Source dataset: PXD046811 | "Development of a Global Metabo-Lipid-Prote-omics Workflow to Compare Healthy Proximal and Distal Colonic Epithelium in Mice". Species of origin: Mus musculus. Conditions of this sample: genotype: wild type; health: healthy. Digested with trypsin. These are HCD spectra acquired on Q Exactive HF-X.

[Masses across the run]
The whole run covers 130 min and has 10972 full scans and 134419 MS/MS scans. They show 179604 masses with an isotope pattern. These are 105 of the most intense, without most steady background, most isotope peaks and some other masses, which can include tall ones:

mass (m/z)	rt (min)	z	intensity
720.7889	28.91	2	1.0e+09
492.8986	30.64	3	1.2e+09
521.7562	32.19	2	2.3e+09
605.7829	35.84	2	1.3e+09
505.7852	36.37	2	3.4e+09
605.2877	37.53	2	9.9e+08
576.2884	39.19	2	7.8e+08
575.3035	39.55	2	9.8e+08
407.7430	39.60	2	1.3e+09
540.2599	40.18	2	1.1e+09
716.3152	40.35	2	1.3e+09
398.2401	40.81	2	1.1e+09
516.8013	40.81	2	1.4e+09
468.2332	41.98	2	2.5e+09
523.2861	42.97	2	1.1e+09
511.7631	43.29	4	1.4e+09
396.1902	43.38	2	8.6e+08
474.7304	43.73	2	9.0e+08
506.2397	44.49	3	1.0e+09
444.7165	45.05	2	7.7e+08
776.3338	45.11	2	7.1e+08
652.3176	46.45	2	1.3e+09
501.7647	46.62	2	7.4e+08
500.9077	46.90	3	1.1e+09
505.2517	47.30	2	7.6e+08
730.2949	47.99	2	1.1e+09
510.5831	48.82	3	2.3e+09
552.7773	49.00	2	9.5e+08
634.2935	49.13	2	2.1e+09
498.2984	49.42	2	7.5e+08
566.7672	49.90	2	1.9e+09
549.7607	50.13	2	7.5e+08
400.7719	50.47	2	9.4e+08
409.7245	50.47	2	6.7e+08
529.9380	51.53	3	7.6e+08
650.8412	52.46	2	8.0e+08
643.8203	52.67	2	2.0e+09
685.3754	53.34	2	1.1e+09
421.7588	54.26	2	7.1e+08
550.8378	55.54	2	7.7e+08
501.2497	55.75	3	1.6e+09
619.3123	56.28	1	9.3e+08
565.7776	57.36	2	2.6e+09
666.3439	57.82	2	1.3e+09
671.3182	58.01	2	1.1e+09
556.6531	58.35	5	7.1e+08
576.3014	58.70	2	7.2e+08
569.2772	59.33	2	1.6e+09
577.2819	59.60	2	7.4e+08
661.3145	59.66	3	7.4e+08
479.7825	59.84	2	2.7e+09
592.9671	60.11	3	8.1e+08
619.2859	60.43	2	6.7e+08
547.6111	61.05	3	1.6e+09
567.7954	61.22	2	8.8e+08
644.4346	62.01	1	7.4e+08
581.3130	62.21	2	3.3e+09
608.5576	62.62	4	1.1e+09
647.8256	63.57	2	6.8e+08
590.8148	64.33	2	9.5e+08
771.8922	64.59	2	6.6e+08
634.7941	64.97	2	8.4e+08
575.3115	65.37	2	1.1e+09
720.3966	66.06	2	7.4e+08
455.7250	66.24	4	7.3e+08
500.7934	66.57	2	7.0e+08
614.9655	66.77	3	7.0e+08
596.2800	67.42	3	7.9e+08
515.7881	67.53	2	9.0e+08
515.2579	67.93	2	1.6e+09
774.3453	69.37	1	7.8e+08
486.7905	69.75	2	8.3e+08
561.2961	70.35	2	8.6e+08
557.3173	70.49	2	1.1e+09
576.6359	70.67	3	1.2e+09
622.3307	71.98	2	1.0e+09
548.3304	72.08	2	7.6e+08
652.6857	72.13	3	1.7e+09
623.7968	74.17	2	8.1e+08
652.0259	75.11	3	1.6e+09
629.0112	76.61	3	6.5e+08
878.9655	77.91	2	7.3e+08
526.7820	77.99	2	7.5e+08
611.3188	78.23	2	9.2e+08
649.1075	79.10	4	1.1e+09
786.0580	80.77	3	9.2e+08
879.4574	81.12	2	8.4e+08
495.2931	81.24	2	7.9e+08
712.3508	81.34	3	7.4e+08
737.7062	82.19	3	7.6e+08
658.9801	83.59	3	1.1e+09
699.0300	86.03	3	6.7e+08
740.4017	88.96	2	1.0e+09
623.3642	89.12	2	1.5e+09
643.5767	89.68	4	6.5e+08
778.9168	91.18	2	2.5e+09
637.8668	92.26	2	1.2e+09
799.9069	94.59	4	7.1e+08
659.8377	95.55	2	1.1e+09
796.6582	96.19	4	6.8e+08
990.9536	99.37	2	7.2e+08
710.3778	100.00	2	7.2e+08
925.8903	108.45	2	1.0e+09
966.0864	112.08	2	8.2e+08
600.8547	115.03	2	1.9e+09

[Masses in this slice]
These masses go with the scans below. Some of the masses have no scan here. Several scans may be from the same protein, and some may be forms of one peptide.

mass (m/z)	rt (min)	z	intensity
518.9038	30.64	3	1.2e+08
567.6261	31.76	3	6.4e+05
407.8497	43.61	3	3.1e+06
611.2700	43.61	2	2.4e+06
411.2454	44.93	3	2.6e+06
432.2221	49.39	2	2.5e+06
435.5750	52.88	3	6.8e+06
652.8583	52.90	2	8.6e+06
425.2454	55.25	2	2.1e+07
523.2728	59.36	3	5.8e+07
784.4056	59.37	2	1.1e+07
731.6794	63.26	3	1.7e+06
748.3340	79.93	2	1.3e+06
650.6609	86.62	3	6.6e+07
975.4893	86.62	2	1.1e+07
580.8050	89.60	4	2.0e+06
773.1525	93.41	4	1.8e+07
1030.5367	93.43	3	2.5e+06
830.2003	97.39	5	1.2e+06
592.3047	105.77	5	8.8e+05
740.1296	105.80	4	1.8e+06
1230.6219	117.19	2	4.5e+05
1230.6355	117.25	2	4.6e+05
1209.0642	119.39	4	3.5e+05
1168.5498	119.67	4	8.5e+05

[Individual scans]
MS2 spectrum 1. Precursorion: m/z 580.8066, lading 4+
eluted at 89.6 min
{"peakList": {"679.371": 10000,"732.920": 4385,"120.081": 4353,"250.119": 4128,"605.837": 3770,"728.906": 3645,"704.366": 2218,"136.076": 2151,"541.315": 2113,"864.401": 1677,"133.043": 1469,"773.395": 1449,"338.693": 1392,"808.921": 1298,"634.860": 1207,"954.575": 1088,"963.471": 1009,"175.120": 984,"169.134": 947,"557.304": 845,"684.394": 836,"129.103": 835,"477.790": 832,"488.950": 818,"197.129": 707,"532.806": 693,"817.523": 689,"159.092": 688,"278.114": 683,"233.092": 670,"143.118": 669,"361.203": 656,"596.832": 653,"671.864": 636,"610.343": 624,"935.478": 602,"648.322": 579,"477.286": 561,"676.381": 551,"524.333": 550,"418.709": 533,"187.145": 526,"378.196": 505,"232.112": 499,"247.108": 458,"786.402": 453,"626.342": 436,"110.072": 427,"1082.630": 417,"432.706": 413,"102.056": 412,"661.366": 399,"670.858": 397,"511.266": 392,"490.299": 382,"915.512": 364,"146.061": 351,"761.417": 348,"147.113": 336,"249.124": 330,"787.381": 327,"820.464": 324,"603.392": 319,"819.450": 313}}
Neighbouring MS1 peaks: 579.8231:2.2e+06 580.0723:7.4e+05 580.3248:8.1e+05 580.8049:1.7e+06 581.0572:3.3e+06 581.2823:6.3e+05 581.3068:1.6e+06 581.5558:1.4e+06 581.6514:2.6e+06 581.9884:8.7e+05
First choice: TLRDAFC[Carbamidomethyl]VFEQNQGLPLRR (confidence 90%)
From: Amine oxidase [copper-containing] 3 (Aoc3, O70423)
Identified fragments:
| m/z | ion |
|---|---|
| 102.056 | immonium E |
| 120.081 | immonium F |
| 133.043 | immonium C(cam) |
| 175.120 | y1 |
| 187.145 | a2 |
| 197.129 | b2-H2O |
| 432.706 | b7²⁺ |
| 477.286 | y8²⁺ |
| 524.333 | y4-NH3 |
| 532.806 | y9-NH3²⁺ |
| 541.315 | y9²⁺ |
| 557.304 | b5 |
| 596.832 | y10-H2O²⁺ |
| 605.837 | y10²⁺ |
| 670.858 | y11-NH3²⁺ |
| 676.381 | a6 |
| 679.371 | y11²⁺ |
| 704.366 | b6 |
| 728.906 | y12²⁺ |
| 808.921 | y13²⁺ |
| 864.401 | b7 |
| 935.478 | a8 |
| 963.471 | b8 |

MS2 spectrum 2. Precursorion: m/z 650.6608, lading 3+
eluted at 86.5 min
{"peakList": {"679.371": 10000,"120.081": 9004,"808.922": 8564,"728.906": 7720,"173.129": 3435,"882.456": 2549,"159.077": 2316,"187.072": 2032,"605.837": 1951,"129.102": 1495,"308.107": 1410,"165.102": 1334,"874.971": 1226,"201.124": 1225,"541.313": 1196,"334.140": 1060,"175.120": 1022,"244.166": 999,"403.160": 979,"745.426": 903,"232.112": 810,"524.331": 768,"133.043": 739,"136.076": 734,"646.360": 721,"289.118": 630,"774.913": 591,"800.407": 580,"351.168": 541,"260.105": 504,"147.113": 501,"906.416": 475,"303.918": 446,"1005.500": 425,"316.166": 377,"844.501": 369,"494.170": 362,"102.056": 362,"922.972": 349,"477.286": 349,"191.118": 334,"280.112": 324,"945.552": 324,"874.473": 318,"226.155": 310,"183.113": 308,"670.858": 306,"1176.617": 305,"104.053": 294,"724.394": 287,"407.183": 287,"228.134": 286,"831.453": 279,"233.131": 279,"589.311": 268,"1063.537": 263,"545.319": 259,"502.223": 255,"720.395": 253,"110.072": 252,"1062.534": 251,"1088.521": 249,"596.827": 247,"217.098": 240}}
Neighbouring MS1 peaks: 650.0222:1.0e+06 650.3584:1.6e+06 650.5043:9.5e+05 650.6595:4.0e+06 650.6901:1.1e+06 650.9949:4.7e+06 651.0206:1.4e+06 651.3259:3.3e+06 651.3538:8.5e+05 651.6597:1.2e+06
Against scan 1, the neutral mass is about 370.24 Da lighter. Recurring here: scan 1's y1, y8²⁺, y9²⁺, y10²⁺, y11²⁺, y12²⁺ and y13²⁺. Shifted by that mass: scan 1's b5 to 187.072 (b2 here), b7 to 494.170 (b4 here).
First choice: DAFC[Carbamidomethyl]VFEQNQGLPLRR (confidence 99%)
From: Amine oxidase [copper-containing] 3 (Aoc3, O70423)
Identified fragments:
| m/z | ion |
|---|---|
| 102.056 | immonium E |
| 120.081 | immonium F |
| 133.043 | immonium C(cam) |
| 159.077 | a2 |
| 175.120 | y1 |
| 187.072 | b2 |
| 232.112 | internal C[Carbamidomethyl]V-CO |
| 260.105 | internal C[Carbamidomethyl]V |
| 280.112 | internal FC[Carbamidomethyl]-CO |
| 308.107 | internal FC[Carbamidomethyl] |
| 334.140 | b3 |
| 477.286 | y8²⁺ |
| 494.170 | b4 |
| 524.331 | y4-NH3 |
| 541.313 | y9²⁺ |
| 596.827 | y10-H2O²⁺ |
| 605.837 | y10²⁺ |
| 670.858 | y11-NH3²⁺ |
| 679.371 | y11²⁺ |
| 720.395 | y12-NH3²⁺ |
| 728.906 | y12²⁺ |
| 800.407 | y13-NH3²⁺ |
| 808.922 | y13²⁺ |
| 882.456 | y14²⁺ |

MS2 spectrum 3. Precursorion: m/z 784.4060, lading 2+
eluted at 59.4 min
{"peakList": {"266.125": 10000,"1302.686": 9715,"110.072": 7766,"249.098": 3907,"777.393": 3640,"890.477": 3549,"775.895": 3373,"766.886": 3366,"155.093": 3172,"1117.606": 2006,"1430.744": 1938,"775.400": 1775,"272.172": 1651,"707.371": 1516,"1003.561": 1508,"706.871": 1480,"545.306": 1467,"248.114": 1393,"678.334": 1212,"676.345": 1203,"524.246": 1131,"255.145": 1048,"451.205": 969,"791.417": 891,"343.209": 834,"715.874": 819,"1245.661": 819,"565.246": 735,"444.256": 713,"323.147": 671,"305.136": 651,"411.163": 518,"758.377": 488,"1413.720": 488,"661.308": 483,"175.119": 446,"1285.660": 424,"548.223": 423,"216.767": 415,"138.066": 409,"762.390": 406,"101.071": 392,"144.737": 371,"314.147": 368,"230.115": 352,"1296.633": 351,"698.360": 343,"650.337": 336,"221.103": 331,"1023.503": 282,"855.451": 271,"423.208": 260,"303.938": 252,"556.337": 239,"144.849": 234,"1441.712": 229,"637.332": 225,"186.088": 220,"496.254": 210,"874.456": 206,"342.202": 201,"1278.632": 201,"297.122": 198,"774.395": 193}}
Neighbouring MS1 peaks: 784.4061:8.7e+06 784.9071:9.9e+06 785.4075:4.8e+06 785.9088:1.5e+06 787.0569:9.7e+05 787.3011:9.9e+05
First choice: HQGQNLLTMTTAPR (confidence 99%)
From: Amine oxidase [copper-containing] 3 (Aoc3, O70423)
Identified fragments:
| m/z | ion |
|---|---|
| 101.071 | immonium Q |
| 110.072 | immonium H |
| 175.119 | y1 |
| 186.088 | internal QG |
| 248.114 | b2-H2O |
| 249.098 | b2-NH3 |
| 255.145 | y2-NH3 |
| 266.125 | b2 |
| 272.172 | y2 |
| 305.136 | b3-H2O |
| 314.147 | internal QGQ |
| 323.147 | b3 |
| 343.209 | y3 |
| 423.208 | a4 |
| 444.256 | y4 |
| 451.205 | b4 |
| 545.306 | y5 |
| 548.223 | b5-NH3 |
| 565.246 | b5 |
| 650.337 | a6 |
| 661.308 | b6-NH3 |
| 676.345 | y6 |
| 678.334 | b6 |
| 706.871 | y13-H2O²⁺ |
| 707.371 | y13-H2O²⁺ isotope |
| 715.874 | y13²⁺ |
| 774.395 | b7-NH3 |
| 775.400 | parent-H2O²⁺ |
| 775.895 | parent-NH3²⁺ |
| 777.393 | y7 |
| 791.417 | b7 |
| 874.456 | b8-H2O |
| 890.477 | y8 |
| 1003.561 | y9 |
| 1023.503 | b9 |
| 1117.606 | y10 |
| 1245.661 | y11 |
| 1278.632 | b12-H2O |
| 1285.660 | y12-NH3 |
| 1296.633 | b12 |
| 1302.686 | y12 |
| 1413.720 | y13-NH3 |
| 1430.744 | y13 |

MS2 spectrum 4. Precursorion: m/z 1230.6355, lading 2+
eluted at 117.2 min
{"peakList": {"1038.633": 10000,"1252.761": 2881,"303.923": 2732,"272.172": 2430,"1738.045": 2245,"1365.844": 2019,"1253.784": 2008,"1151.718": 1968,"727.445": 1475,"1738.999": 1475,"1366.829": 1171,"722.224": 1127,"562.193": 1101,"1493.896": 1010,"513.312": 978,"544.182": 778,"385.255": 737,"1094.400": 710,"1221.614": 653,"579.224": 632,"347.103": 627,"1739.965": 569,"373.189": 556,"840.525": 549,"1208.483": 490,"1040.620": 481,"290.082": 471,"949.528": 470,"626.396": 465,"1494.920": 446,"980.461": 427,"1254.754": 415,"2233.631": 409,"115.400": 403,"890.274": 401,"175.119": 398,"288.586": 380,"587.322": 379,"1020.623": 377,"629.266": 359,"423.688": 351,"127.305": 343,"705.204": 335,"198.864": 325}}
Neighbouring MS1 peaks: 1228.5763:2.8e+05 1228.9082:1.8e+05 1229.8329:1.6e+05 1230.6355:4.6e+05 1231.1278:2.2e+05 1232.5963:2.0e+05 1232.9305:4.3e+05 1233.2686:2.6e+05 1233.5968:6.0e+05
First choice: C[Carbamidomethyl]EGSQC[Carbamidomethyl]PFQLTLPTLTIQLPR selected as M+1 (confidence 99%)
From: Fibroleukin (Fgl2, P12804)
Identified fragments:
| m/z | ion |
|---|---|
| 175.119 | y1 |
| 272.172 | y2 |
| 290.082 | b2 |
| 347.103 | b3 |
| 373.189 | internal PFQ |
| 385.255 | y3 |
| 513.312 | y4 |
| 544.182 | b5-H2O |
| 562.193 | b5 |
| 587.322 | internal PFQLT |
| 626.396 | y5 |
| 705.204 | b6-NH3 |
| 722.224 | b6 |
| 727.445 | y6 |
| 840.525 | y7 |
| 949.528 | y16²⁺ |
| 1020.623 | y9-H2O |
| 1038.633 | y9 |
| 1094.400 | b9 |
| 1151.718 | y10 |
| 1221.614 | parent-NH3²⁺ |
| 1252.761 | y11 |
| 1365.844 | y12 |
| 1493.896 | y13 |
| 1738.045 | y15 |

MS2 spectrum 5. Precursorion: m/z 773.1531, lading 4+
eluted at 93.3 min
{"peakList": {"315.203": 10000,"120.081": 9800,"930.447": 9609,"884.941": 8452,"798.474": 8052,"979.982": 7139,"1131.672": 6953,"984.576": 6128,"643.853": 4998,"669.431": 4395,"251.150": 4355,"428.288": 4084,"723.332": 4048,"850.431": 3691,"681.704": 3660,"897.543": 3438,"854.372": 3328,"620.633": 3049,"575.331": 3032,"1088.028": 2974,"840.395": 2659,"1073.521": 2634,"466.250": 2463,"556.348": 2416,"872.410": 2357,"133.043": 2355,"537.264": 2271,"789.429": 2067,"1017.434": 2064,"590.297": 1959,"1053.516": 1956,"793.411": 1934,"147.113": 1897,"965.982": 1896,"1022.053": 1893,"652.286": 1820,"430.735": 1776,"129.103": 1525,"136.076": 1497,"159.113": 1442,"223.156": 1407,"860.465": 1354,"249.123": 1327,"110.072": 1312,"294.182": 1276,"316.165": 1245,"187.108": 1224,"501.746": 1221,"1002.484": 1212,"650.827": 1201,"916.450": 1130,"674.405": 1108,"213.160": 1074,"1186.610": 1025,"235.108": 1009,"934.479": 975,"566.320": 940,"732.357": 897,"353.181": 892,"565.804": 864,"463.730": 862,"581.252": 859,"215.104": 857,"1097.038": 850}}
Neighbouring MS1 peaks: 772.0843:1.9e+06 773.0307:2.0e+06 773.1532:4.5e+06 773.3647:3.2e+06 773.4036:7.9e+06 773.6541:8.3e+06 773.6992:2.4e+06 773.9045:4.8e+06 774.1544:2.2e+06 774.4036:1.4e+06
First choice: HLGPGLVDAAQARPSDNC[Carbamidomethyl]VFSVELQLPAK (confidence 99%)
From: Amine oxidase [copper-containing] 3 (Aoc3, O70423) (or a close relative)
Identified fragments:
| m/z | ion |
|---|---|
| 110.072 | immonium H |
| 120.081 | immonium F |
| 129.103 | y1-H2O |
| 133.043 | immonium C(cam) |
| 147.113 | y1 |
| 159.113 | internal SV-CO |
| 187.108 | internal SV |
| 213.160 | internal LV |
| 215.104 | internal VD |
| 223.156 | a2 |
| 235.108 | internal FS |
| 251.150 | b2 |
| 315.203 | y3 |
| 428.288 | y4 |
| 430.735 | b9²⁺ |
| 466.250 | b10²⁺ |
| 556.348 | y5 |
| 565.804 | b12²⁺ |
| 566.320 | y10²⁺ |
| 575.331 | b6 |
| 620.633 | b18³⁺ |
| 643.853 | b13²⁺ |
| 669.431 | y6 |
| 674.405 | b7 |
| 789.429 | b8 |
| 793.411 | b16²⁺ |
| 798.474 | y7 |
| 850.431 | b17²⁺ |
| 860.465 | b9 |
| 897.543 | y8 |
| 930.447 | b18²⁺ |
| 979.982 | b19²⁺ |
| 984.576 | y9 |
| 1053.516 | b20²⁺ |
| 1088.028 | b21-H2O²⁺ |
| 1097.038 | b21²⁺ |
Probably co-isolated: FPNRLNMEAINYMAADGDFK [z=3] - y2 294.182, y7 723.332, y8 854.372, b8 1002.484, y9 1017.434, b9 1073.521, b10 1186.610

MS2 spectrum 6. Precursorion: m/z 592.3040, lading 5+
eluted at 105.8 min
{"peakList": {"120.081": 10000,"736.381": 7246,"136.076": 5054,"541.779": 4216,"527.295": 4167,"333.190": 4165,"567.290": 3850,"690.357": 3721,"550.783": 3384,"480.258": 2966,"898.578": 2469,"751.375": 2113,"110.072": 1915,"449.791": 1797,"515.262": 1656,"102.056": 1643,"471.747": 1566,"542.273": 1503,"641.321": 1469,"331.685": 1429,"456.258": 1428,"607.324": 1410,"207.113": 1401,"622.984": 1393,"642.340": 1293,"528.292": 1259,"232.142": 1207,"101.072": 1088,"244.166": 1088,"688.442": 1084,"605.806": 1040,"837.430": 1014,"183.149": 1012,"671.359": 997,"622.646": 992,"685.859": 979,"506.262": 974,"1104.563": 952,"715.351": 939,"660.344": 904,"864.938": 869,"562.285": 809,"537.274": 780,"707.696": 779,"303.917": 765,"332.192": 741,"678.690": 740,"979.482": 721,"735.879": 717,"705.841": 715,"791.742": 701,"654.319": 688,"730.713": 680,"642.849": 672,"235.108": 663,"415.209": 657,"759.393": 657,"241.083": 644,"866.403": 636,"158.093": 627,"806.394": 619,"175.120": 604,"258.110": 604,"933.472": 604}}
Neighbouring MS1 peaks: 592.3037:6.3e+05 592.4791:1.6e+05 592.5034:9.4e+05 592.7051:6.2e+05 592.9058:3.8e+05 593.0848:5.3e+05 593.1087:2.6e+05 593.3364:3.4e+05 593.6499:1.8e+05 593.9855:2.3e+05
First choice: IRADAYFSPIHSQLEHLLDPSSFTGR (confidence 99%)
From: Adenylosuccinate lyase (Adsl, P54822)
Identified fragments:
| m/z | ion |
|---|---|
| 101.072 | immonium Q |
| 102.056 | immonium E |
| 110.072 | immonium H |
| 120.081 | immonium F |
| 136.076 | immonium Y |
| 158.093 | y1-NH3 |
| 175.120 | y1 |
| 207.113 | internal AY-CO |
| 232.142 | y2 |
| 235.108 | internal AY |
| 258.110 | internal ADA |
| 333.190 | y3 |
| 456.258 | b4 |
| 480.258 | y4 |
| 527.295 | b5 |
| 567.290 | y5 |
| 622.646 | b16³⁺ |
| 622.984 | b16³⁺ isotope |
| 654.319 | y6 |
| 660.344 | b17³⁺ |
| 678.690 | y18³⁺ |
| 690.357 | b6 |
| 707.696 | y19³⁺ |
| 736.381 | y13²⁺ |
| 751.375 | y7 |
| 837.430 | b7 |
| 864.938 | b15²⁺ |
| 866.403 | y8 |
| 933.472 | b16²⁺ |
| 979.482 | y9 |

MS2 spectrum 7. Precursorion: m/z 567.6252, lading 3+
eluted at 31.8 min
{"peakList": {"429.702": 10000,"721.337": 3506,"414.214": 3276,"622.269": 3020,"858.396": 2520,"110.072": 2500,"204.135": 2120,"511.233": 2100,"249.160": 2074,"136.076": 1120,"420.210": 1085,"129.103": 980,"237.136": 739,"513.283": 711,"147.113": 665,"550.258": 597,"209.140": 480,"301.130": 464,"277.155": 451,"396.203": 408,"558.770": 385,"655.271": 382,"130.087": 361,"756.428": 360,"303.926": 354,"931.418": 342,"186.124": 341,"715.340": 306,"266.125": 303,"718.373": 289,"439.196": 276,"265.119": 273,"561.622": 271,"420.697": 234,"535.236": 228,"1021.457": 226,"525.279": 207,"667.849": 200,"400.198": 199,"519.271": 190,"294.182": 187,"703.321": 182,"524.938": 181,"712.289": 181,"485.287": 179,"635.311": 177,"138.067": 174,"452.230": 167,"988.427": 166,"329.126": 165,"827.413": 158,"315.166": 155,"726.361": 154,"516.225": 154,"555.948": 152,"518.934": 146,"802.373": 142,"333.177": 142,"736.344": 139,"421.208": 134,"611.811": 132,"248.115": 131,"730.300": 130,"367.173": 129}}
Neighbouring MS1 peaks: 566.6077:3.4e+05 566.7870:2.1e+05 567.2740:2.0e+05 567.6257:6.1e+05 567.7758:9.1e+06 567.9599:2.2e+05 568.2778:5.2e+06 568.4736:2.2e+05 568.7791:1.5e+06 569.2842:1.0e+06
First choice: GAHTLGTVHTHSAHFK (confidence 85%)
From: Amine oxidase [copper-containing] 3 (Aoc3, O70423)
Identified fragments:
| m/z | ion |
|---|---|
| 110.072 | immonium H |
| 129.103 | y1-H2O |
| 130.087 | y1-NH3 |
| 147.113 | y1 |
| 248.115 | b3-H2O |
| 266.125 | b3 |
| 277.155 | y2-NH3 |
| 294.182 | y2 |
| 367.173 | b4 |
| 414.214 | y7²⁺ |
| 519.271 | b6-H2O |
| 524.938 | y14³⁺ |
| 561.622 | parent-H2O³⁺ |
| 667.849 | y12²⁺ |
| 718.373 | y13²⁺ |
| 726.361 | y6 |
| 827.413 | y7 |

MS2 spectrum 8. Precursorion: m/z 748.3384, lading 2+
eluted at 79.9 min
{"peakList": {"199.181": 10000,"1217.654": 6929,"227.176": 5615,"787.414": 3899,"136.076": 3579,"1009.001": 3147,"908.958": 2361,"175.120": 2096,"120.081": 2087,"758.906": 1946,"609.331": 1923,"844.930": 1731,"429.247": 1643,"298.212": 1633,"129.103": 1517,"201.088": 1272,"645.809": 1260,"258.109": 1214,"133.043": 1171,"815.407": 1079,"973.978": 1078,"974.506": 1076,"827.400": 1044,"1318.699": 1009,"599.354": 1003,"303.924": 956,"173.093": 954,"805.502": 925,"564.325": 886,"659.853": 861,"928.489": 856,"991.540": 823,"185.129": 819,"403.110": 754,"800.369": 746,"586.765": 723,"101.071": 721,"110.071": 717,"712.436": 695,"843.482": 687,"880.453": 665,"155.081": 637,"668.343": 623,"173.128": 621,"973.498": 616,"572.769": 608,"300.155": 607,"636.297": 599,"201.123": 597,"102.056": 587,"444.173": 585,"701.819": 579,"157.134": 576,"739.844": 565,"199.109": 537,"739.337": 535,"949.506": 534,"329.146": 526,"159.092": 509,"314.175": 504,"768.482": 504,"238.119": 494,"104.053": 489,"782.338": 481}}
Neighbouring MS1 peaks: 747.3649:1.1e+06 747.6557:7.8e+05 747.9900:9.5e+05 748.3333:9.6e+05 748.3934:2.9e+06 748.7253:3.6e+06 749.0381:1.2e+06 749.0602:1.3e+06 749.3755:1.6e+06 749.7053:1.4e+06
First choice: EMC[Carbamidomethyl]FLFSDRYK (confidence 90%)
From: Adenylosuccinate lyase (Adsl, P54822)
Identified fragments:
| m/z | ion |
|---|---|
| 102.056 | a1 |
| 104.053 | immonium M |
| 120.081 | immonium F |
| 129.103 | y1-H2O |
| 133.043 | immonium C(cam) |
| 136.076 | immonium Y |
| 403.110 | b3-H2O |
| 668.343 | y5 |
| 739.337 | parent-H2O²⁺ |
| 739.844 | parent-H2O²⁺ isotope |
| 815.407 | y6 |
| 928.489 | y7 |

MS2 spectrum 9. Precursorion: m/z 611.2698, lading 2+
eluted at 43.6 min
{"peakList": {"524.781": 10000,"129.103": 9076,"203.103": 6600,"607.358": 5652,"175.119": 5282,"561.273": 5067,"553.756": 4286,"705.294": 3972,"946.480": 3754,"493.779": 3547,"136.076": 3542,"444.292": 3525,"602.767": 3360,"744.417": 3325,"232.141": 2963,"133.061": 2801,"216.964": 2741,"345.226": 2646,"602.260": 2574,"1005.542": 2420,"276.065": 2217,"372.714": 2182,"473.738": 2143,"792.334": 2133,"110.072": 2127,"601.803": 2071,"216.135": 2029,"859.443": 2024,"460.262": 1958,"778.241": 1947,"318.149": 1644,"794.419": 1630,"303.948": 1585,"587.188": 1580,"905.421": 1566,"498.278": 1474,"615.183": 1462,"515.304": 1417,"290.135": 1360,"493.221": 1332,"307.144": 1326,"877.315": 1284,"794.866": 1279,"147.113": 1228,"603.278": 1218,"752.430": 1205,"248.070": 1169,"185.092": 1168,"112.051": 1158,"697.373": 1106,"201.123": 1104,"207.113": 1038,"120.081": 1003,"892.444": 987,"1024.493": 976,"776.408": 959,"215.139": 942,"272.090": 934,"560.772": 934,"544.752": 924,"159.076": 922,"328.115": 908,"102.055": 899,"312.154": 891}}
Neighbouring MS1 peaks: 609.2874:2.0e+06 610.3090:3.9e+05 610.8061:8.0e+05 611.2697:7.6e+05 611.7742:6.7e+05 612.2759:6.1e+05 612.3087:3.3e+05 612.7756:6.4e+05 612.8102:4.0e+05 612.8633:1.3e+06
First choice: DC[Carbamidomethyl]SDHYVLGR (confidence 99%)
From: Fibroleukin (Fgl2, P12804)
Identified fragments:
| m/z | ion |
|---|---|
| 110.072 | immonium H |
| 136.076 | immonium Y |
| 175.119 | y1 |
| 232.141 | y2 |
| 248.070 | a2 |
| 276.065 | b2 |
| 345.226 | y3 |
| 372.714 | y6²⁺ |
| 444.292 | y4 |
| 473.738 | y8²⁺ |
| 544.752 | y9-H2O²⁺ |
| 553.756 | y9²⁺ |
| 587.188 | a5 |
| 602.260 | parent-H2O²⁺ |
| 602.767 | parent-H2O²⁺ isotope |
| 607.358 | y5 |
| 615.183 | b5 |
| 744.417 | y6 |
| 778.241 | b6 |
| 859.443 | y7 |
| 877.315 | b7 |
| 946.480 | y8 |

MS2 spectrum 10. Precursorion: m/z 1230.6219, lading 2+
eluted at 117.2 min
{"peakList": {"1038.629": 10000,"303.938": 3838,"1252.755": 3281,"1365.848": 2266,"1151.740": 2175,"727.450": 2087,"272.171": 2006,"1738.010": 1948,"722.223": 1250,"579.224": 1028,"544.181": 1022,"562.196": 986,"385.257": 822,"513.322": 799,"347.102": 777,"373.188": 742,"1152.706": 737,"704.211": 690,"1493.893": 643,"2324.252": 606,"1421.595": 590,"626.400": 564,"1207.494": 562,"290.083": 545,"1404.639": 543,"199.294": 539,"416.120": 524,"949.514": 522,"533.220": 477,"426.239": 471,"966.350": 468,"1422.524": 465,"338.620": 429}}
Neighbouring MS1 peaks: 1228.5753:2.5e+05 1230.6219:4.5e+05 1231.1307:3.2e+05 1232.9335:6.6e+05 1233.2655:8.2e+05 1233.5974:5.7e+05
First choice: C[Carbamidomethyl]EGSQC[Carbamidomethyl]PFQLTLPTLTIQLPR selected as M+1 (confidence 99%)
From: Fibroleukin (Fgl2, P12804)
Identified fragments:
| m/z | ion |
|---|---|
| 272.171 | y2 |
| 290.083 | b2 |
| 347.102 | b3 |
| 373.188 | internal PFQ |
| 385.257 | y3 |
| 416.120 | b4-H2O |
| 513.322 | y4 |
| 533.220 | internal QC[Carbamidomethyl]PF |
| 544.181 | b5-H2O |
| 562.196 | b5 |
| 626.400 | y5 |
| 704.211 | b6-H2O |
| 722.223 | b6 |
| 727.450 | y6 |
| 949.514 | y16²⁺ |
| 966.350 | b8 |
| 1038.629 | y9 |
| 1207.494 | b10 |
| 1252.755 | y11 |
| 1365.848 | y12 |
| 1421.595 | b12 |
| 1493.893 | y13 |
| 1738.010 | y15 |

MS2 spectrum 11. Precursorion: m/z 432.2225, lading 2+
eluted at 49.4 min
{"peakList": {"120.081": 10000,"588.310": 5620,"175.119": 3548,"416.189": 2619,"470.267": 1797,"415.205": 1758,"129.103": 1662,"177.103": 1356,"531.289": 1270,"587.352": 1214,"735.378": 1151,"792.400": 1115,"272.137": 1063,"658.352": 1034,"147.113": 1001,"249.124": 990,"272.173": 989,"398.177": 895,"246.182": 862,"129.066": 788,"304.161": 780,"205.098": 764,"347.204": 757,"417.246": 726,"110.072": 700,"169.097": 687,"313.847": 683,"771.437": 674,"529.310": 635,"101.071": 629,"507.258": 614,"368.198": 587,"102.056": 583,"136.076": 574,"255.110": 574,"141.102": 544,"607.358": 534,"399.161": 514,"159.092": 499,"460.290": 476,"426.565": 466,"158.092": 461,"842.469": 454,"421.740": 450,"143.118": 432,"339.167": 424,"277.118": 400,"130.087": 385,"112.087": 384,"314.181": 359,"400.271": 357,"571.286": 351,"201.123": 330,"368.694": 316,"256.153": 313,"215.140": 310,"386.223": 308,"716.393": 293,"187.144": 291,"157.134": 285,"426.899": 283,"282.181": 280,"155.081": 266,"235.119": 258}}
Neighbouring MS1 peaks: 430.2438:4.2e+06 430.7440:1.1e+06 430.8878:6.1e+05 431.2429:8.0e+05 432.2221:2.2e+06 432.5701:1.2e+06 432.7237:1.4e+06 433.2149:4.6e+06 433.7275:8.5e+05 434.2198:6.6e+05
First choice: AGFGNLER (confidence 99%)
From: Fibroleukin (Fgl2, P12804)
Identified fragments:
| m/z | ion |
|---|---|
| 101.071 | a2 |
| 102.056 | immonium E |
| 112.087 | immonium R-NH3 |
| 120.081 | immonium F |
| 129.066 | b2 |
| 158.092 | y1-NH3 |
| 175.119 | y1 |
| 177.103 | internal GF-CO |
| 205.098 | internal GF |
| 304.161 | y2 |
| 417.246 | y3 |
| 531.289 | y4 |
| 571.286 | y5-NH3 |
| 588.310 | y5 |
| 735.378 | y6 |
| 792.400 | y7 |

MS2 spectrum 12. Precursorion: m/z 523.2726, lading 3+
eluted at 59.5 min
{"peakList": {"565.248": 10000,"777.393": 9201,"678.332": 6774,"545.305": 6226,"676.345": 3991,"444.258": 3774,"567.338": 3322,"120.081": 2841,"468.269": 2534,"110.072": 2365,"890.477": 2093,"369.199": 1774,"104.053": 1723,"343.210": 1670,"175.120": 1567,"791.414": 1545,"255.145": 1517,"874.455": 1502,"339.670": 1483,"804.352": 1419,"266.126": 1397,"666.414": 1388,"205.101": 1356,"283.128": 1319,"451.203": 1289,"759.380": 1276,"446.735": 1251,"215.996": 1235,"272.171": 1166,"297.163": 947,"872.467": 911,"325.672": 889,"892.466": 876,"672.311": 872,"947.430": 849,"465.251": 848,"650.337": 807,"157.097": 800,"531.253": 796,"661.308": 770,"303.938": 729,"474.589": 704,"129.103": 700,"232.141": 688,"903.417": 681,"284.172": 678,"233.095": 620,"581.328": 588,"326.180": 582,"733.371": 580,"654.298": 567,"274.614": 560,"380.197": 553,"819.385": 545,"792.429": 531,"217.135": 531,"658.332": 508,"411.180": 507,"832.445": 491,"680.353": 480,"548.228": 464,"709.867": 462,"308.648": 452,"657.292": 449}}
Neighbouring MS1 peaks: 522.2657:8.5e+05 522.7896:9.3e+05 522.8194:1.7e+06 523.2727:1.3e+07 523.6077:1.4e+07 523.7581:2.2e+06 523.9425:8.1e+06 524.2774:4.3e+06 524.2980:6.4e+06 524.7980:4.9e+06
Same neutral mass as scan 3, at another charge and at about the same time. Shared peaks include that scan's y1, y2, y3, y4, y5, y6, y7 and y8.
First choice: HQGQNLLTMTTAPR (confidence 99%)
From: Amine oxidase [copper-containing] 3 (Aoc3, O70423)
Identified fragments:
| m/z | ion |
|---|---|
| 104.053 | immonium M |
| 110.072 | immonium H |
| 175.120 | y1 |
| 205.101 | internal TM-CO |
| 233.095 | internal TM |
| 255.145 | y2-NH3 |
| 266.126 | b2 |
| 272.171 | y2 |
| 274.614 | b5-NH3²⁺ |
| 283.128 | b5²⁺ |
| 326.180 | y3-NH3 |
| 339.670 | b6²⁺ |
| 343.210 | y3 |
| 380.197 | y7-H2O²⁺ |
| 444.258 | y4 |
| 446.735 | b8²⁺ |
| 451.203 | b4 |
| 545.305 | y5 |
| 548.228 | b5-NH3 |
| 565.248 | b5 |
| 650.337 | a6 |
| 658.332 | y6-H2O |
| 661.308 | b6-NH3 |
| 676.345 | y6 |
| 678.332 | b6 |
| 759.380 | y7-H2O |
| 777.393 | y7 |
| 791.414 | b7 |
| 872.467 | y8-H2O |
| 874.455 | b8-H2O |
| 890.477 | y8 |
| 892.466 | b8 |

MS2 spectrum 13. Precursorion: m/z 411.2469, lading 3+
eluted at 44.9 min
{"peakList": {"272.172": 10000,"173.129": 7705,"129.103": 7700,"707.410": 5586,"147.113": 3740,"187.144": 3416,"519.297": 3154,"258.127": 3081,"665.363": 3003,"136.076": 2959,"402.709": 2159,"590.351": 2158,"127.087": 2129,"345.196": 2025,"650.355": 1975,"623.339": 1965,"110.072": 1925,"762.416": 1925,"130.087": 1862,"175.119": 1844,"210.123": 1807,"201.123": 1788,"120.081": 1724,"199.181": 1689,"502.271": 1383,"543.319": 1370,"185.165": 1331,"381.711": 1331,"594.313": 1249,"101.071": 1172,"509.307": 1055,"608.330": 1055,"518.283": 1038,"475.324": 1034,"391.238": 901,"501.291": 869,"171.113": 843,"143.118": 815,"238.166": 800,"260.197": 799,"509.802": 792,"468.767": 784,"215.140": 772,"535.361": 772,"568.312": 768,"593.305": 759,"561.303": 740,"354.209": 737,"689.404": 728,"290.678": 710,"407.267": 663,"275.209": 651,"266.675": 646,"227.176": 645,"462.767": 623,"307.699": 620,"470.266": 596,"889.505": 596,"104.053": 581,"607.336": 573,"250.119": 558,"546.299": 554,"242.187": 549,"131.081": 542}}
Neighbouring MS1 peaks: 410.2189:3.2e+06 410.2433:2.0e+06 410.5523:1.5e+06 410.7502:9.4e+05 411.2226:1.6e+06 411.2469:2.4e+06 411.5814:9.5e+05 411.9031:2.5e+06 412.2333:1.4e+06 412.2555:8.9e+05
First choice: TLKEAVDSLKK (confidence 99%)
From: Fibroleukin (Fgl2, P12804)
Identified fragments:
| m/z | ion |
|---|---|
| 129.103 | y1-H2O |
| 130.087 | y1-NH3 |
| 147.113 | y1 |
| 187.144 | a2 |
| 215.140 | b2 |
| 238.166 | y4²⁺ |
| 275.209 | y2 |
| 470.266 | b9-H2O²⁺ |
| 475.324 | y4 |
| 509.307 | y9²⁺ |
| 543.319 | b5 |
| 590.351 | y5 |
| 889.505 | y8 |

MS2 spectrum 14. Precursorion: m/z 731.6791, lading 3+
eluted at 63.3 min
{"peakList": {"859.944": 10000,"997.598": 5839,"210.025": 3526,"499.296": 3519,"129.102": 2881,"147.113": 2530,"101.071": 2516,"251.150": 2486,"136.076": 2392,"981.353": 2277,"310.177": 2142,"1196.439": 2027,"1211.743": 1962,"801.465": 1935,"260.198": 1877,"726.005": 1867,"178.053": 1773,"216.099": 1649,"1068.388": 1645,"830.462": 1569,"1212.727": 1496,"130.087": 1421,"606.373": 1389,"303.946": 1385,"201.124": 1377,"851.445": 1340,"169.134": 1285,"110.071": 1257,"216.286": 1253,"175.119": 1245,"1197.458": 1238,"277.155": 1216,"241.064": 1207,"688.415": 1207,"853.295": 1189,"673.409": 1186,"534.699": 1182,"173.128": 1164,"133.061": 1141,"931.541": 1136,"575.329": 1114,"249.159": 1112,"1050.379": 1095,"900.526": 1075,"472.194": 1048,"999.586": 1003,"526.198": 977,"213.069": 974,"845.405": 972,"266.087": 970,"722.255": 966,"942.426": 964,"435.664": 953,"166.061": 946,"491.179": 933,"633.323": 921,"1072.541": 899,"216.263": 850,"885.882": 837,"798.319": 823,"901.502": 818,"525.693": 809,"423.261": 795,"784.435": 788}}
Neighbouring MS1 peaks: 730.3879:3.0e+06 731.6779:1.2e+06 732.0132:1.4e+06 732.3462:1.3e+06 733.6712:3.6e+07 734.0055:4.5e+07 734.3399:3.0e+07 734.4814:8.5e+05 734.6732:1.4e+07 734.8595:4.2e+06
First choice: C[Pyro-carbamidomethyl]PSQEHMQSQPVQHLIYK (confidence 75%)
From: Fibroleukin (Fgl2, P12804), if the peptide is right
Identified fragments:
| m/z | ion |
|---|---|
| 101.071 | immonium Q |
| 110.071 | immonium H |
| 129.102 | y1-H2O |
| 130.087 | y1-NH3 |
| 136.076 | immonium Y |
| 147.113 | y1 |
| 213.069 | a2 |
| 216.099 | internal SQ |
| 241.064 | b2 |
| 249.159 | internal IY-CO |
| 251.150 | internal HL |
| 277.155 | internal IY |
| 310.177 | y2 |
| 423.261 | y3 |
| 491.179 | b8²⁺ |
| 499.296 | y8²⁺ |
| 525.693 | b9-H2O²⁺ |
| 526.198 | b9-H2O²⁺ isotope |
| 534.699 | b9²⁺ |
| 575.329 | internal PVQHL |
| 673.409 | y5 |
| 688.415 | internal PVQHLI |
| 722.255 | b6 |
| 726.005 | parent-NH3³⁺ |
| 784.435 | y6-NH3 |
| 801.465 | y6 |
| 853.295 | b7 |
| 885.882 | b15²⁺ |
| 900.526 | y7 |
| 942.426 | b16²⁺ |
| 981.353 | b8 |
| 997.598 | y8 |
| 1050.379 | b9-H2O |
| 1068.388 | b9 |
| 1196.439 | b10 |

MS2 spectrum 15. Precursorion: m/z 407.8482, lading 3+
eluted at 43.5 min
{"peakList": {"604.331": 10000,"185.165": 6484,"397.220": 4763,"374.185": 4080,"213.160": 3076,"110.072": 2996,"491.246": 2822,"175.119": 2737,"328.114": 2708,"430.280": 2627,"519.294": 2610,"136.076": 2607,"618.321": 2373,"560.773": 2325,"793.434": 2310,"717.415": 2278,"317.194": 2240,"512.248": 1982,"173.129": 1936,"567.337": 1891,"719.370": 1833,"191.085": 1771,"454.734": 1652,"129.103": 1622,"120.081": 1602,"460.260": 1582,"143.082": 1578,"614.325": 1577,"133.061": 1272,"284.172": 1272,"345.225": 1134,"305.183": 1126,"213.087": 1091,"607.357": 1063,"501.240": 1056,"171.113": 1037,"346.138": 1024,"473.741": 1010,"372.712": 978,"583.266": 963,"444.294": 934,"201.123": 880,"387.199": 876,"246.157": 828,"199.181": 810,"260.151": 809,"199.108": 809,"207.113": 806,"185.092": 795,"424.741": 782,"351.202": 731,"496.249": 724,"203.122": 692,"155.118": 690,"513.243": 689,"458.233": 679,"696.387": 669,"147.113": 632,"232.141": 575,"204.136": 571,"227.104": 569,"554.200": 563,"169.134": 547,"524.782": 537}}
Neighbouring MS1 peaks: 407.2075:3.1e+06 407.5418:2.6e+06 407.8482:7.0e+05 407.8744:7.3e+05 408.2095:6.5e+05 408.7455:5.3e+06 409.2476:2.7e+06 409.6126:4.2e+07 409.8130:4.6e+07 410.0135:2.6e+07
The same neutral mass as scan 9, at another charge and at about the same time. Shared peaks include that scan's y1, y2, y3, y4, y5, y6²⁺ and y8²⁺.
First choice: DC[Carbamidomethyl]SDHYVLGR (confidence 90%)
From: Fibroleukin (Fgl2, P12804)
Identified fragments:
| m/z | ion |
|---|---|
| 110.072 | immonium H |
| 136.076 | immonium Y |
| 175.119 | y1 |
| 232.141 | y2 |
| 345.225 | y3 |
| 372.712 | y6²⁺ |
| 444.294 | y4 |
| 473.741 | y8²⁺ |
| 607.357 | y5 |
Probably co-isolated: VPDDPEHLAAR [z=3] - y2 246.157, y3 317.194, y4 430.280, y5 567.337, y7 793.434

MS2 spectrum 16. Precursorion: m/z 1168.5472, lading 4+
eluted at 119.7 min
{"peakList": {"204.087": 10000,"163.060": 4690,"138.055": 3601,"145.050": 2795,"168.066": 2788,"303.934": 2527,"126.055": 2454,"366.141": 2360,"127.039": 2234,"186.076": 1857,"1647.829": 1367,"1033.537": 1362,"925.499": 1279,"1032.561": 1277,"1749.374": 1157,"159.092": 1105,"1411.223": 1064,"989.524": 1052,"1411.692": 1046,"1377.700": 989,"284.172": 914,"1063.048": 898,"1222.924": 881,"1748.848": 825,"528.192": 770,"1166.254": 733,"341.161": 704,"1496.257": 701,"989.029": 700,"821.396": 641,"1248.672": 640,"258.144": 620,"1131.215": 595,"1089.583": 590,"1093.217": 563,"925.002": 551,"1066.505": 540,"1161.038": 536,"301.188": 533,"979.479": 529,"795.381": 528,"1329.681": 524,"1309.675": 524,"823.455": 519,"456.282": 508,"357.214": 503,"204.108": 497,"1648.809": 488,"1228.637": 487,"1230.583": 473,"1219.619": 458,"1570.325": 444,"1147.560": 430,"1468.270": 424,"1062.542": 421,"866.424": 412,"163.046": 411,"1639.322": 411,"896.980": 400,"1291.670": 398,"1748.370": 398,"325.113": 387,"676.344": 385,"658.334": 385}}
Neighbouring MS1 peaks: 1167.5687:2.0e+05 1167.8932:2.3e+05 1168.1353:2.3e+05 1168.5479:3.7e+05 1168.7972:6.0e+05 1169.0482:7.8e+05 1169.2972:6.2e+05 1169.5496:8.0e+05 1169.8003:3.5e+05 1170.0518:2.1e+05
First choice: none found

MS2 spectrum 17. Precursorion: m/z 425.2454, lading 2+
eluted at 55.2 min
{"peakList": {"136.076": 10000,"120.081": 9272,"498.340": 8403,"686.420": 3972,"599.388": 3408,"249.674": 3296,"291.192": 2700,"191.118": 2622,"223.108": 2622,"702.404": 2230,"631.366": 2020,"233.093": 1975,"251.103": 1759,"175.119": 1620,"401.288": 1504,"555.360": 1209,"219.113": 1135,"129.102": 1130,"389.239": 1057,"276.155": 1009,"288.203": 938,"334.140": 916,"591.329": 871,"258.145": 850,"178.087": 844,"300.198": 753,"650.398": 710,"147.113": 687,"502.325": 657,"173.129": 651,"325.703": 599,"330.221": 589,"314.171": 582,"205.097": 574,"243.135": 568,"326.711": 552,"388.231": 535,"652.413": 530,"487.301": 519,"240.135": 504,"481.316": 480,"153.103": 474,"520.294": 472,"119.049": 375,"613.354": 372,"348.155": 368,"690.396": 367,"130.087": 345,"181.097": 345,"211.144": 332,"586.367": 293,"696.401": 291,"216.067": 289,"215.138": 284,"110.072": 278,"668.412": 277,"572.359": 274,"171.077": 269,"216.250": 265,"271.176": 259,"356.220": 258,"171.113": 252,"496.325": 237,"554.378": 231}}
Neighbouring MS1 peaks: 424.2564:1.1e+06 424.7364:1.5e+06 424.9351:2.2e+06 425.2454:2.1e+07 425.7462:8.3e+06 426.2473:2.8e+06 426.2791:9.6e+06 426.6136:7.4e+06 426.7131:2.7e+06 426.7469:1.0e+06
First choice: YSTPLIR (confidence 99%)
From: Amine oxidase [copper-containing] 3 (Aoc3, O70423)
Identified fragments:
| m/z | ion |
|---|---|
| 136.076 | immonium Y |
| 175.119 | y1 |
| 211.144 | internal PL |
| 223.108 | a2 |
| 233.093 | b2-H2O |
| 249.674 | y4²⁺ |
| 251.103 | b2 |
| 271.176 | y2-NH3 |
| 288.203 | y2 |
| 291.192 | y5-H2O²⁺ |
| 300.198 | y5²⁺ |
| 334.140 | b3-H2O |
| 401.288 | y3 |
| 481.316 | y4-NH3 |
| 498.340 | y4 |
| 599.388 | y5 |
| 668.412 | y6-H2O |
| 686.420 | y6 |

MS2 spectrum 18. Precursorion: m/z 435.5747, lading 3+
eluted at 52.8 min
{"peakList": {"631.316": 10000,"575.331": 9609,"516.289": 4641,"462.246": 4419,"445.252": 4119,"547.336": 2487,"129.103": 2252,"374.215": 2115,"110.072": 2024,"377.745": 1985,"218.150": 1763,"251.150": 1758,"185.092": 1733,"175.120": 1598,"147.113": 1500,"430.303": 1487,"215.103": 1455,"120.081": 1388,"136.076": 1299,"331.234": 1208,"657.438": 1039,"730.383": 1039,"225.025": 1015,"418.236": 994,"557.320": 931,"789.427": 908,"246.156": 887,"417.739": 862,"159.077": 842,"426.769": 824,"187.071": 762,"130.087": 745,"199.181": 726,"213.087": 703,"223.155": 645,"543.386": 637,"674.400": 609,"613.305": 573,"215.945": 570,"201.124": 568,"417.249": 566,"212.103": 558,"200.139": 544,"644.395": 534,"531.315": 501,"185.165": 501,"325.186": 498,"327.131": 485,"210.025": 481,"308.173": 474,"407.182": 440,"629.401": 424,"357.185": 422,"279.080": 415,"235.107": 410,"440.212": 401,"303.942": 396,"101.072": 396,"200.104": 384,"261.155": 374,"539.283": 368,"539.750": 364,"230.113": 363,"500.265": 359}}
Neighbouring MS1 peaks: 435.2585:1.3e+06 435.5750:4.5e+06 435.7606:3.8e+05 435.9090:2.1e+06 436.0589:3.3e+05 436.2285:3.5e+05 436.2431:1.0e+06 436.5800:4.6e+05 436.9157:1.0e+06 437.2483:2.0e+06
Against scan 5, this peptide measures about 1784.88 Da lighter. The peaks in common include that scan's b2, b6, b7 and b8.
First choice: HLGPGLVDAAQAR (confidence 99%)
From: Amine oxidase [copper-containing] 3 (Aoc3, O70423) (or a close relative)
Identified fragments:
| m/z | ion |
|---|---|
| 101.072 | immonium Q |
| 110.072 | immonium H |
| 159.077 | internal DA-CO |
| 175.120 | y1 |
| 187.071 | internal DA |
| 200.104 | internal AQ |
| 212.103 | internal GPG |
| 215.103 | internal VD |
| 223.155 | a2 |
| 246.156 | y2 |
| 251.150 | b2 |
| 308.173 | b3 |
| 325.186 | internal LGPG |
| 357.185 | y3-NH3 |
| 374.215 | y3 |
| 445.252 | y4 |
| 462.246 | b5 |
| 516.289 | y5 |
| 547.336 | a6 |
| 557.320 | b6-H2O |
| 575.331 | b6 |
| 613.305 | y6-H2O |
| 631.316 | y6 |
| 674.400 | b7 |
| 730.383 | y7 |
| 789.427 | b8 |

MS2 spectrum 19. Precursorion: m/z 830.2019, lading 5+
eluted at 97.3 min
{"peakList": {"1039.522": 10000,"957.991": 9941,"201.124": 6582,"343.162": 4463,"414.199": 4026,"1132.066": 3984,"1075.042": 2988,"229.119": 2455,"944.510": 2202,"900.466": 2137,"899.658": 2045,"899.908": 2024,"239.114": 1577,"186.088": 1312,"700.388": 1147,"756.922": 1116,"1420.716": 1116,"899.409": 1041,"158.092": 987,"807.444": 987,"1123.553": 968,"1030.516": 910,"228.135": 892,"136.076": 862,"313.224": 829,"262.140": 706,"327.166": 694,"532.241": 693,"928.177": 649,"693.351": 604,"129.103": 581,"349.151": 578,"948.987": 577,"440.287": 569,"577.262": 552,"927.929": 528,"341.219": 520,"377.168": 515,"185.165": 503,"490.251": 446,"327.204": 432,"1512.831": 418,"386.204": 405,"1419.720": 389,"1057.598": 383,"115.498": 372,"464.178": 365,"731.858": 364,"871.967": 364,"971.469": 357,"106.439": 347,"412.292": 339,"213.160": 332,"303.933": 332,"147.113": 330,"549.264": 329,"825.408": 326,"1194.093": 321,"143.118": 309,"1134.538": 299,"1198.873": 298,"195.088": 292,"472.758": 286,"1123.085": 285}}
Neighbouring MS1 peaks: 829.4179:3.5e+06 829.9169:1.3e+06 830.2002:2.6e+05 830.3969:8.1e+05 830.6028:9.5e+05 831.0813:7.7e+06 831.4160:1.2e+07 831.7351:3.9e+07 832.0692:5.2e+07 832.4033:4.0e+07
First choice: LGGIVLPNDGQC[Carbamidomethyl]HLENNVYTMSHYYDYPSIAHLVQK selected as M+1 (confidence 15%) / LGGIVLPNDGQC[Carbamidomethyl]HLENN[Deamidated]VYTMSHYYDYPSIAHLVQK (confidence 10%) / LGGIVLPNDGQC[Carbamidomethyl]HLEN[Deamidated]NVYTMSHYYDYPSIAHLVQK (confidence 10%) / LGGIVLPN[Deamidated]DGQC[Carbamidomethyl]HLENNVYTMSHYYDYPSIAHLVQK (confidence 10%)
From: Integrin beta-1 (Itgb1, P09055), if the peptide is right
Identified fragments (top candidate):
| m/z | ion |
|---|---|
| 129.103 | y1-H2O |
| 136.076 | immonium Y |
| 143.118 | a2 |
| 147.113 | y1 |
| 228.135 | b3 |
| 313.224 | a4 |
| 341.219 | b4 |
| 412.292 | a5 |
| 440.287 | b5 |

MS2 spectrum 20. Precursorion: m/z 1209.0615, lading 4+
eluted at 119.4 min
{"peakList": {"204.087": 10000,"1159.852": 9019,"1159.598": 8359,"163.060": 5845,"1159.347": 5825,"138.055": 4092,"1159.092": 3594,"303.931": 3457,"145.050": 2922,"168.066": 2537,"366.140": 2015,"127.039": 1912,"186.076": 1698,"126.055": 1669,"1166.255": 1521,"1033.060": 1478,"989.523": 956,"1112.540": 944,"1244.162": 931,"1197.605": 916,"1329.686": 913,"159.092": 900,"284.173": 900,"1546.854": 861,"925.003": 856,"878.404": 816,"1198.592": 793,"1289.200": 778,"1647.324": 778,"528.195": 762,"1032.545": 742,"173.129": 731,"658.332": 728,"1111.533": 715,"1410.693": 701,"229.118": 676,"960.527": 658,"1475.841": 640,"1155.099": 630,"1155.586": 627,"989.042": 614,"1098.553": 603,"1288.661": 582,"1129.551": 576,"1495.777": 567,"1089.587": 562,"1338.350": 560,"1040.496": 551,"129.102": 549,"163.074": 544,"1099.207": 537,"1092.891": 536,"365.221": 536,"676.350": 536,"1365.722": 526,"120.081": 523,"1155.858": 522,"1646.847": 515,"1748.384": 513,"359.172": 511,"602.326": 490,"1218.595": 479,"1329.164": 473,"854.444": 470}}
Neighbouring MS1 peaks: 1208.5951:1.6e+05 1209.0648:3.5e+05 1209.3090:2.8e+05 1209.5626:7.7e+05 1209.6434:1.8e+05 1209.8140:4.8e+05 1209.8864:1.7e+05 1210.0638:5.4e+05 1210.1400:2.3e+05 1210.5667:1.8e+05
First choice: ATWFGLYYN[Glycan:HexNAc2Hex7]LSGAGFYPHPIGLELLIDHK (confidence 90%)
From: Amine oxidase [copper-containing] 3 (Aoc3, O70423)
Identified fragments:
| m/z | ion |
|---|---|
| 120.081 | immonium F |
| 129.102 | y1-H2O |
| 138.055 | HexNAc fragment |
| 159.092 | immonium W |
| 168.066 | HexNAc-2H2O |
| 186.076 | HexNAc-H2O |
| 204.087 | HexNAc |
| 284.173 | y2 |
| 359.172 | b3 |
| 366.140 | HexHexNAc |
| 528.195 | Hex2HexNAc |
| 658.332 | b6-H2O |
| 676.350 | b6 |
| 925.003 | y16²⁺ |
| 960.527 | y17²⁺ |
| 989.042 | y18²⁺ |
| 1032.545 | y19²⁺ |
| 1365.722 | y24²⁺ |
| 1646.847 | Y0²⁺ |
| 1748.384 | Y1²⁺ |

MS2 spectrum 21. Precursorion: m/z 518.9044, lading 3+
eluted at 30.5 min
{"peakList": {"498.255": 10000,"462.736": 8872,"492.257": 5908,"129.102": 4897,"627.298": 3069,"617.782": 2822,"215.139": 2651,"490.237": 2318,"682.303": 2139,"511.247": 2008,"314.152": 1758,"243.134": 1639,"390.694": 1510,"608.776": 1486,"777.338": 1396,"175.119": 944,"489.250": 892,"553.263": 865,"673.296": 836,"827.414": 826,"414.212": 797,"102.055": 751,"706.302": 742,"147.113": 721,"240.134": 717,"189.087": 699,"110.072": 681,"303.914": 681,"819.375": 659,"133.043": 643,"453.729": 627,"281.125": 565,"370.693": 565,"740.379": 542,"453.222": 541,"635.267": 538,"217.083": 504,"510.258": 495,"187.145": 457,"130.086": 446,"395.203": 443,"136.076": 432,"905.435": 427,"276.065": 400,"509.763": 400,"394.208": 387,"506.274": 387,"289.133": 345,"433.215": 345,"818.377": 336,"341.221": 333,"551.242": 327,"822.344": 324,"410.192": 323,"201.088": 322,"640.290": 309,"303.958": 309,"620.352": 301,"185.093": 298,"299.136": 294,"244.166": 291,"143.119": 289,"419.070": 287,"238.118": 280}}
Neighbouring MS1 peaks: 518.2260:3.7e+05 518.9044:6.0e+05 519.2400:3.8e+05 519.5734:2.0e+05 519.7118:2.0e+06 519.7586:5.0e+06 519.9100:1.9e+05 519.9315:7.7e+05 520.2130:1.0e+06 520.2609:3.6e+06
First choice: no confident match

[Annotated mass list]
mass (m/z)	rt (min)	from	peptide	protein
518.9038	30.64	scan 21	unknown	-
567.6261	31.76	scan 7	GAHTLGTVHTHSAHFK	Aoc3
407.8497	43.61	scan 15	DC[Carbamidomethyl]SDHYVLGR	Fgl2
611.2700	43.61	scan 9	DC[Carbamidomethyl]SDHYVLGR	Fgl2
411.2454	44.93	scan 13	TLKEAVDSLKK	Fgl2
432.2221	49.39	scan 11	AGFGNLER	Fgl2
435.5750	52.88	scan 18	HLGPGLVDAAQAR	Aoc3 (or a close relative)
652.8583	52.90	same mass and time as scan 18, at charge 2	HLGPGLVDAAQAR	Aoc3 (or a close relative)
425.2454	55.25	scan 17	YSTPLIR	Aoc3
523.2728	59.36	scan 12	HQGQNLLTMTTAPR	Aoc3
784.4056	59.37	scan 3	HQGQNLLTMTTAPR	Aoc3
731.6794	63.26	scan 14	C[Pyro-carbamidomethyl]PSQEHMQSQPVQHLIYK (uncertain)	Fgl2, if the peptide is right
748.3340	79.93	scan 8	EMC[Carbamidomethyl]FLFSDRYK	Adsl
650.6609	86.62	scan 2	DAFC[Carbamidomethyl]VFEQNQGLPLRR	Aoc3
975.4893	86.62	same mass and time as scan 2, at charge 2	DAFC[Carbamidomethyl]VFEQNQGLPLRR	Aoc3
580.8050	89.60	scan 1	TLRDAFC[Carbamidomethyl]VFEQNQGLPLRR	Aoc3
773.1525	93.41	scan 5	HLGPGLVDAAQARPSDNC[Carbamidomethyl]VFSVELQLPAK	Aoc3 (or a close relative)
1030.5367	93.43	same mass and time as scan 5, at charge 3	HLGPGLVDAAQARPSDNC[Carbamidomethyl]VFSVELQLPAK	Aoc3 (or a close relative)
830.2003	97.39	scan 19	LGGIVLPNDGQC[Carbamidomethyl]HLENNVYTMSHYYDYPSIAHLVQK selected as M+1 (only a guess)	Itgb1, if the peptide is right
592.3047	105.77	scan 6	IRADAYFSPIHSQLEHLLDPSSFTGR	Adsl
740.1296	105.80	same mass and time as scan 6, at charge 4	IRADAYFSPIHSQLEHLLDPSSFTGR	Adsl
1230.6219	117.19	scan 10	C[Carbamidomethyl]EGSQC[Carbamidomethyl]PFQLTLPTLTIQLPR selected as M+1	Fgl2
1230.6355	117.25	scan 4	C[Carbamidomethyl]EGSQC[Carbamidomethyl]PFQLTLPTLTIQLPR selected as M+1	Fgl2
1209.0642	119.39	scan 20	ATWFGLYYN[Glycan:HexNAc2Hex7]LSGAGFYPHPIGLELLIDHK	Aoc3
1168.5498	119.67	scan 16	unknown	-

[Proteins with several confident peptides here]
- Scans 1, 2, 3, 5, 7, 12, 17, 18 and 20: 8 peptides of Amine oxidase [copper-containing] 3 (Aoc3, O70423). These scans cover residues 78-106, 203-216, 224-252, 394-400, 424-442 and 512-527 of its 765 residues. 2 of the peptides could also come from a close relative.
- Scans 4, 9, 10, 11, 13 and 15: 4 peptides of Fibroleukin (Fgl2, P12804). These scans cover residues 48-68, 82-92, 205-214 and 266-273 of its 432 residues. Scan 14 may belong here too.
- Scans 6 and 8: 2 peptides of Adenylosuccinate lyase (Adsl, P54822). These scans cover residues 25-35 and 427-452 of its 484 residues.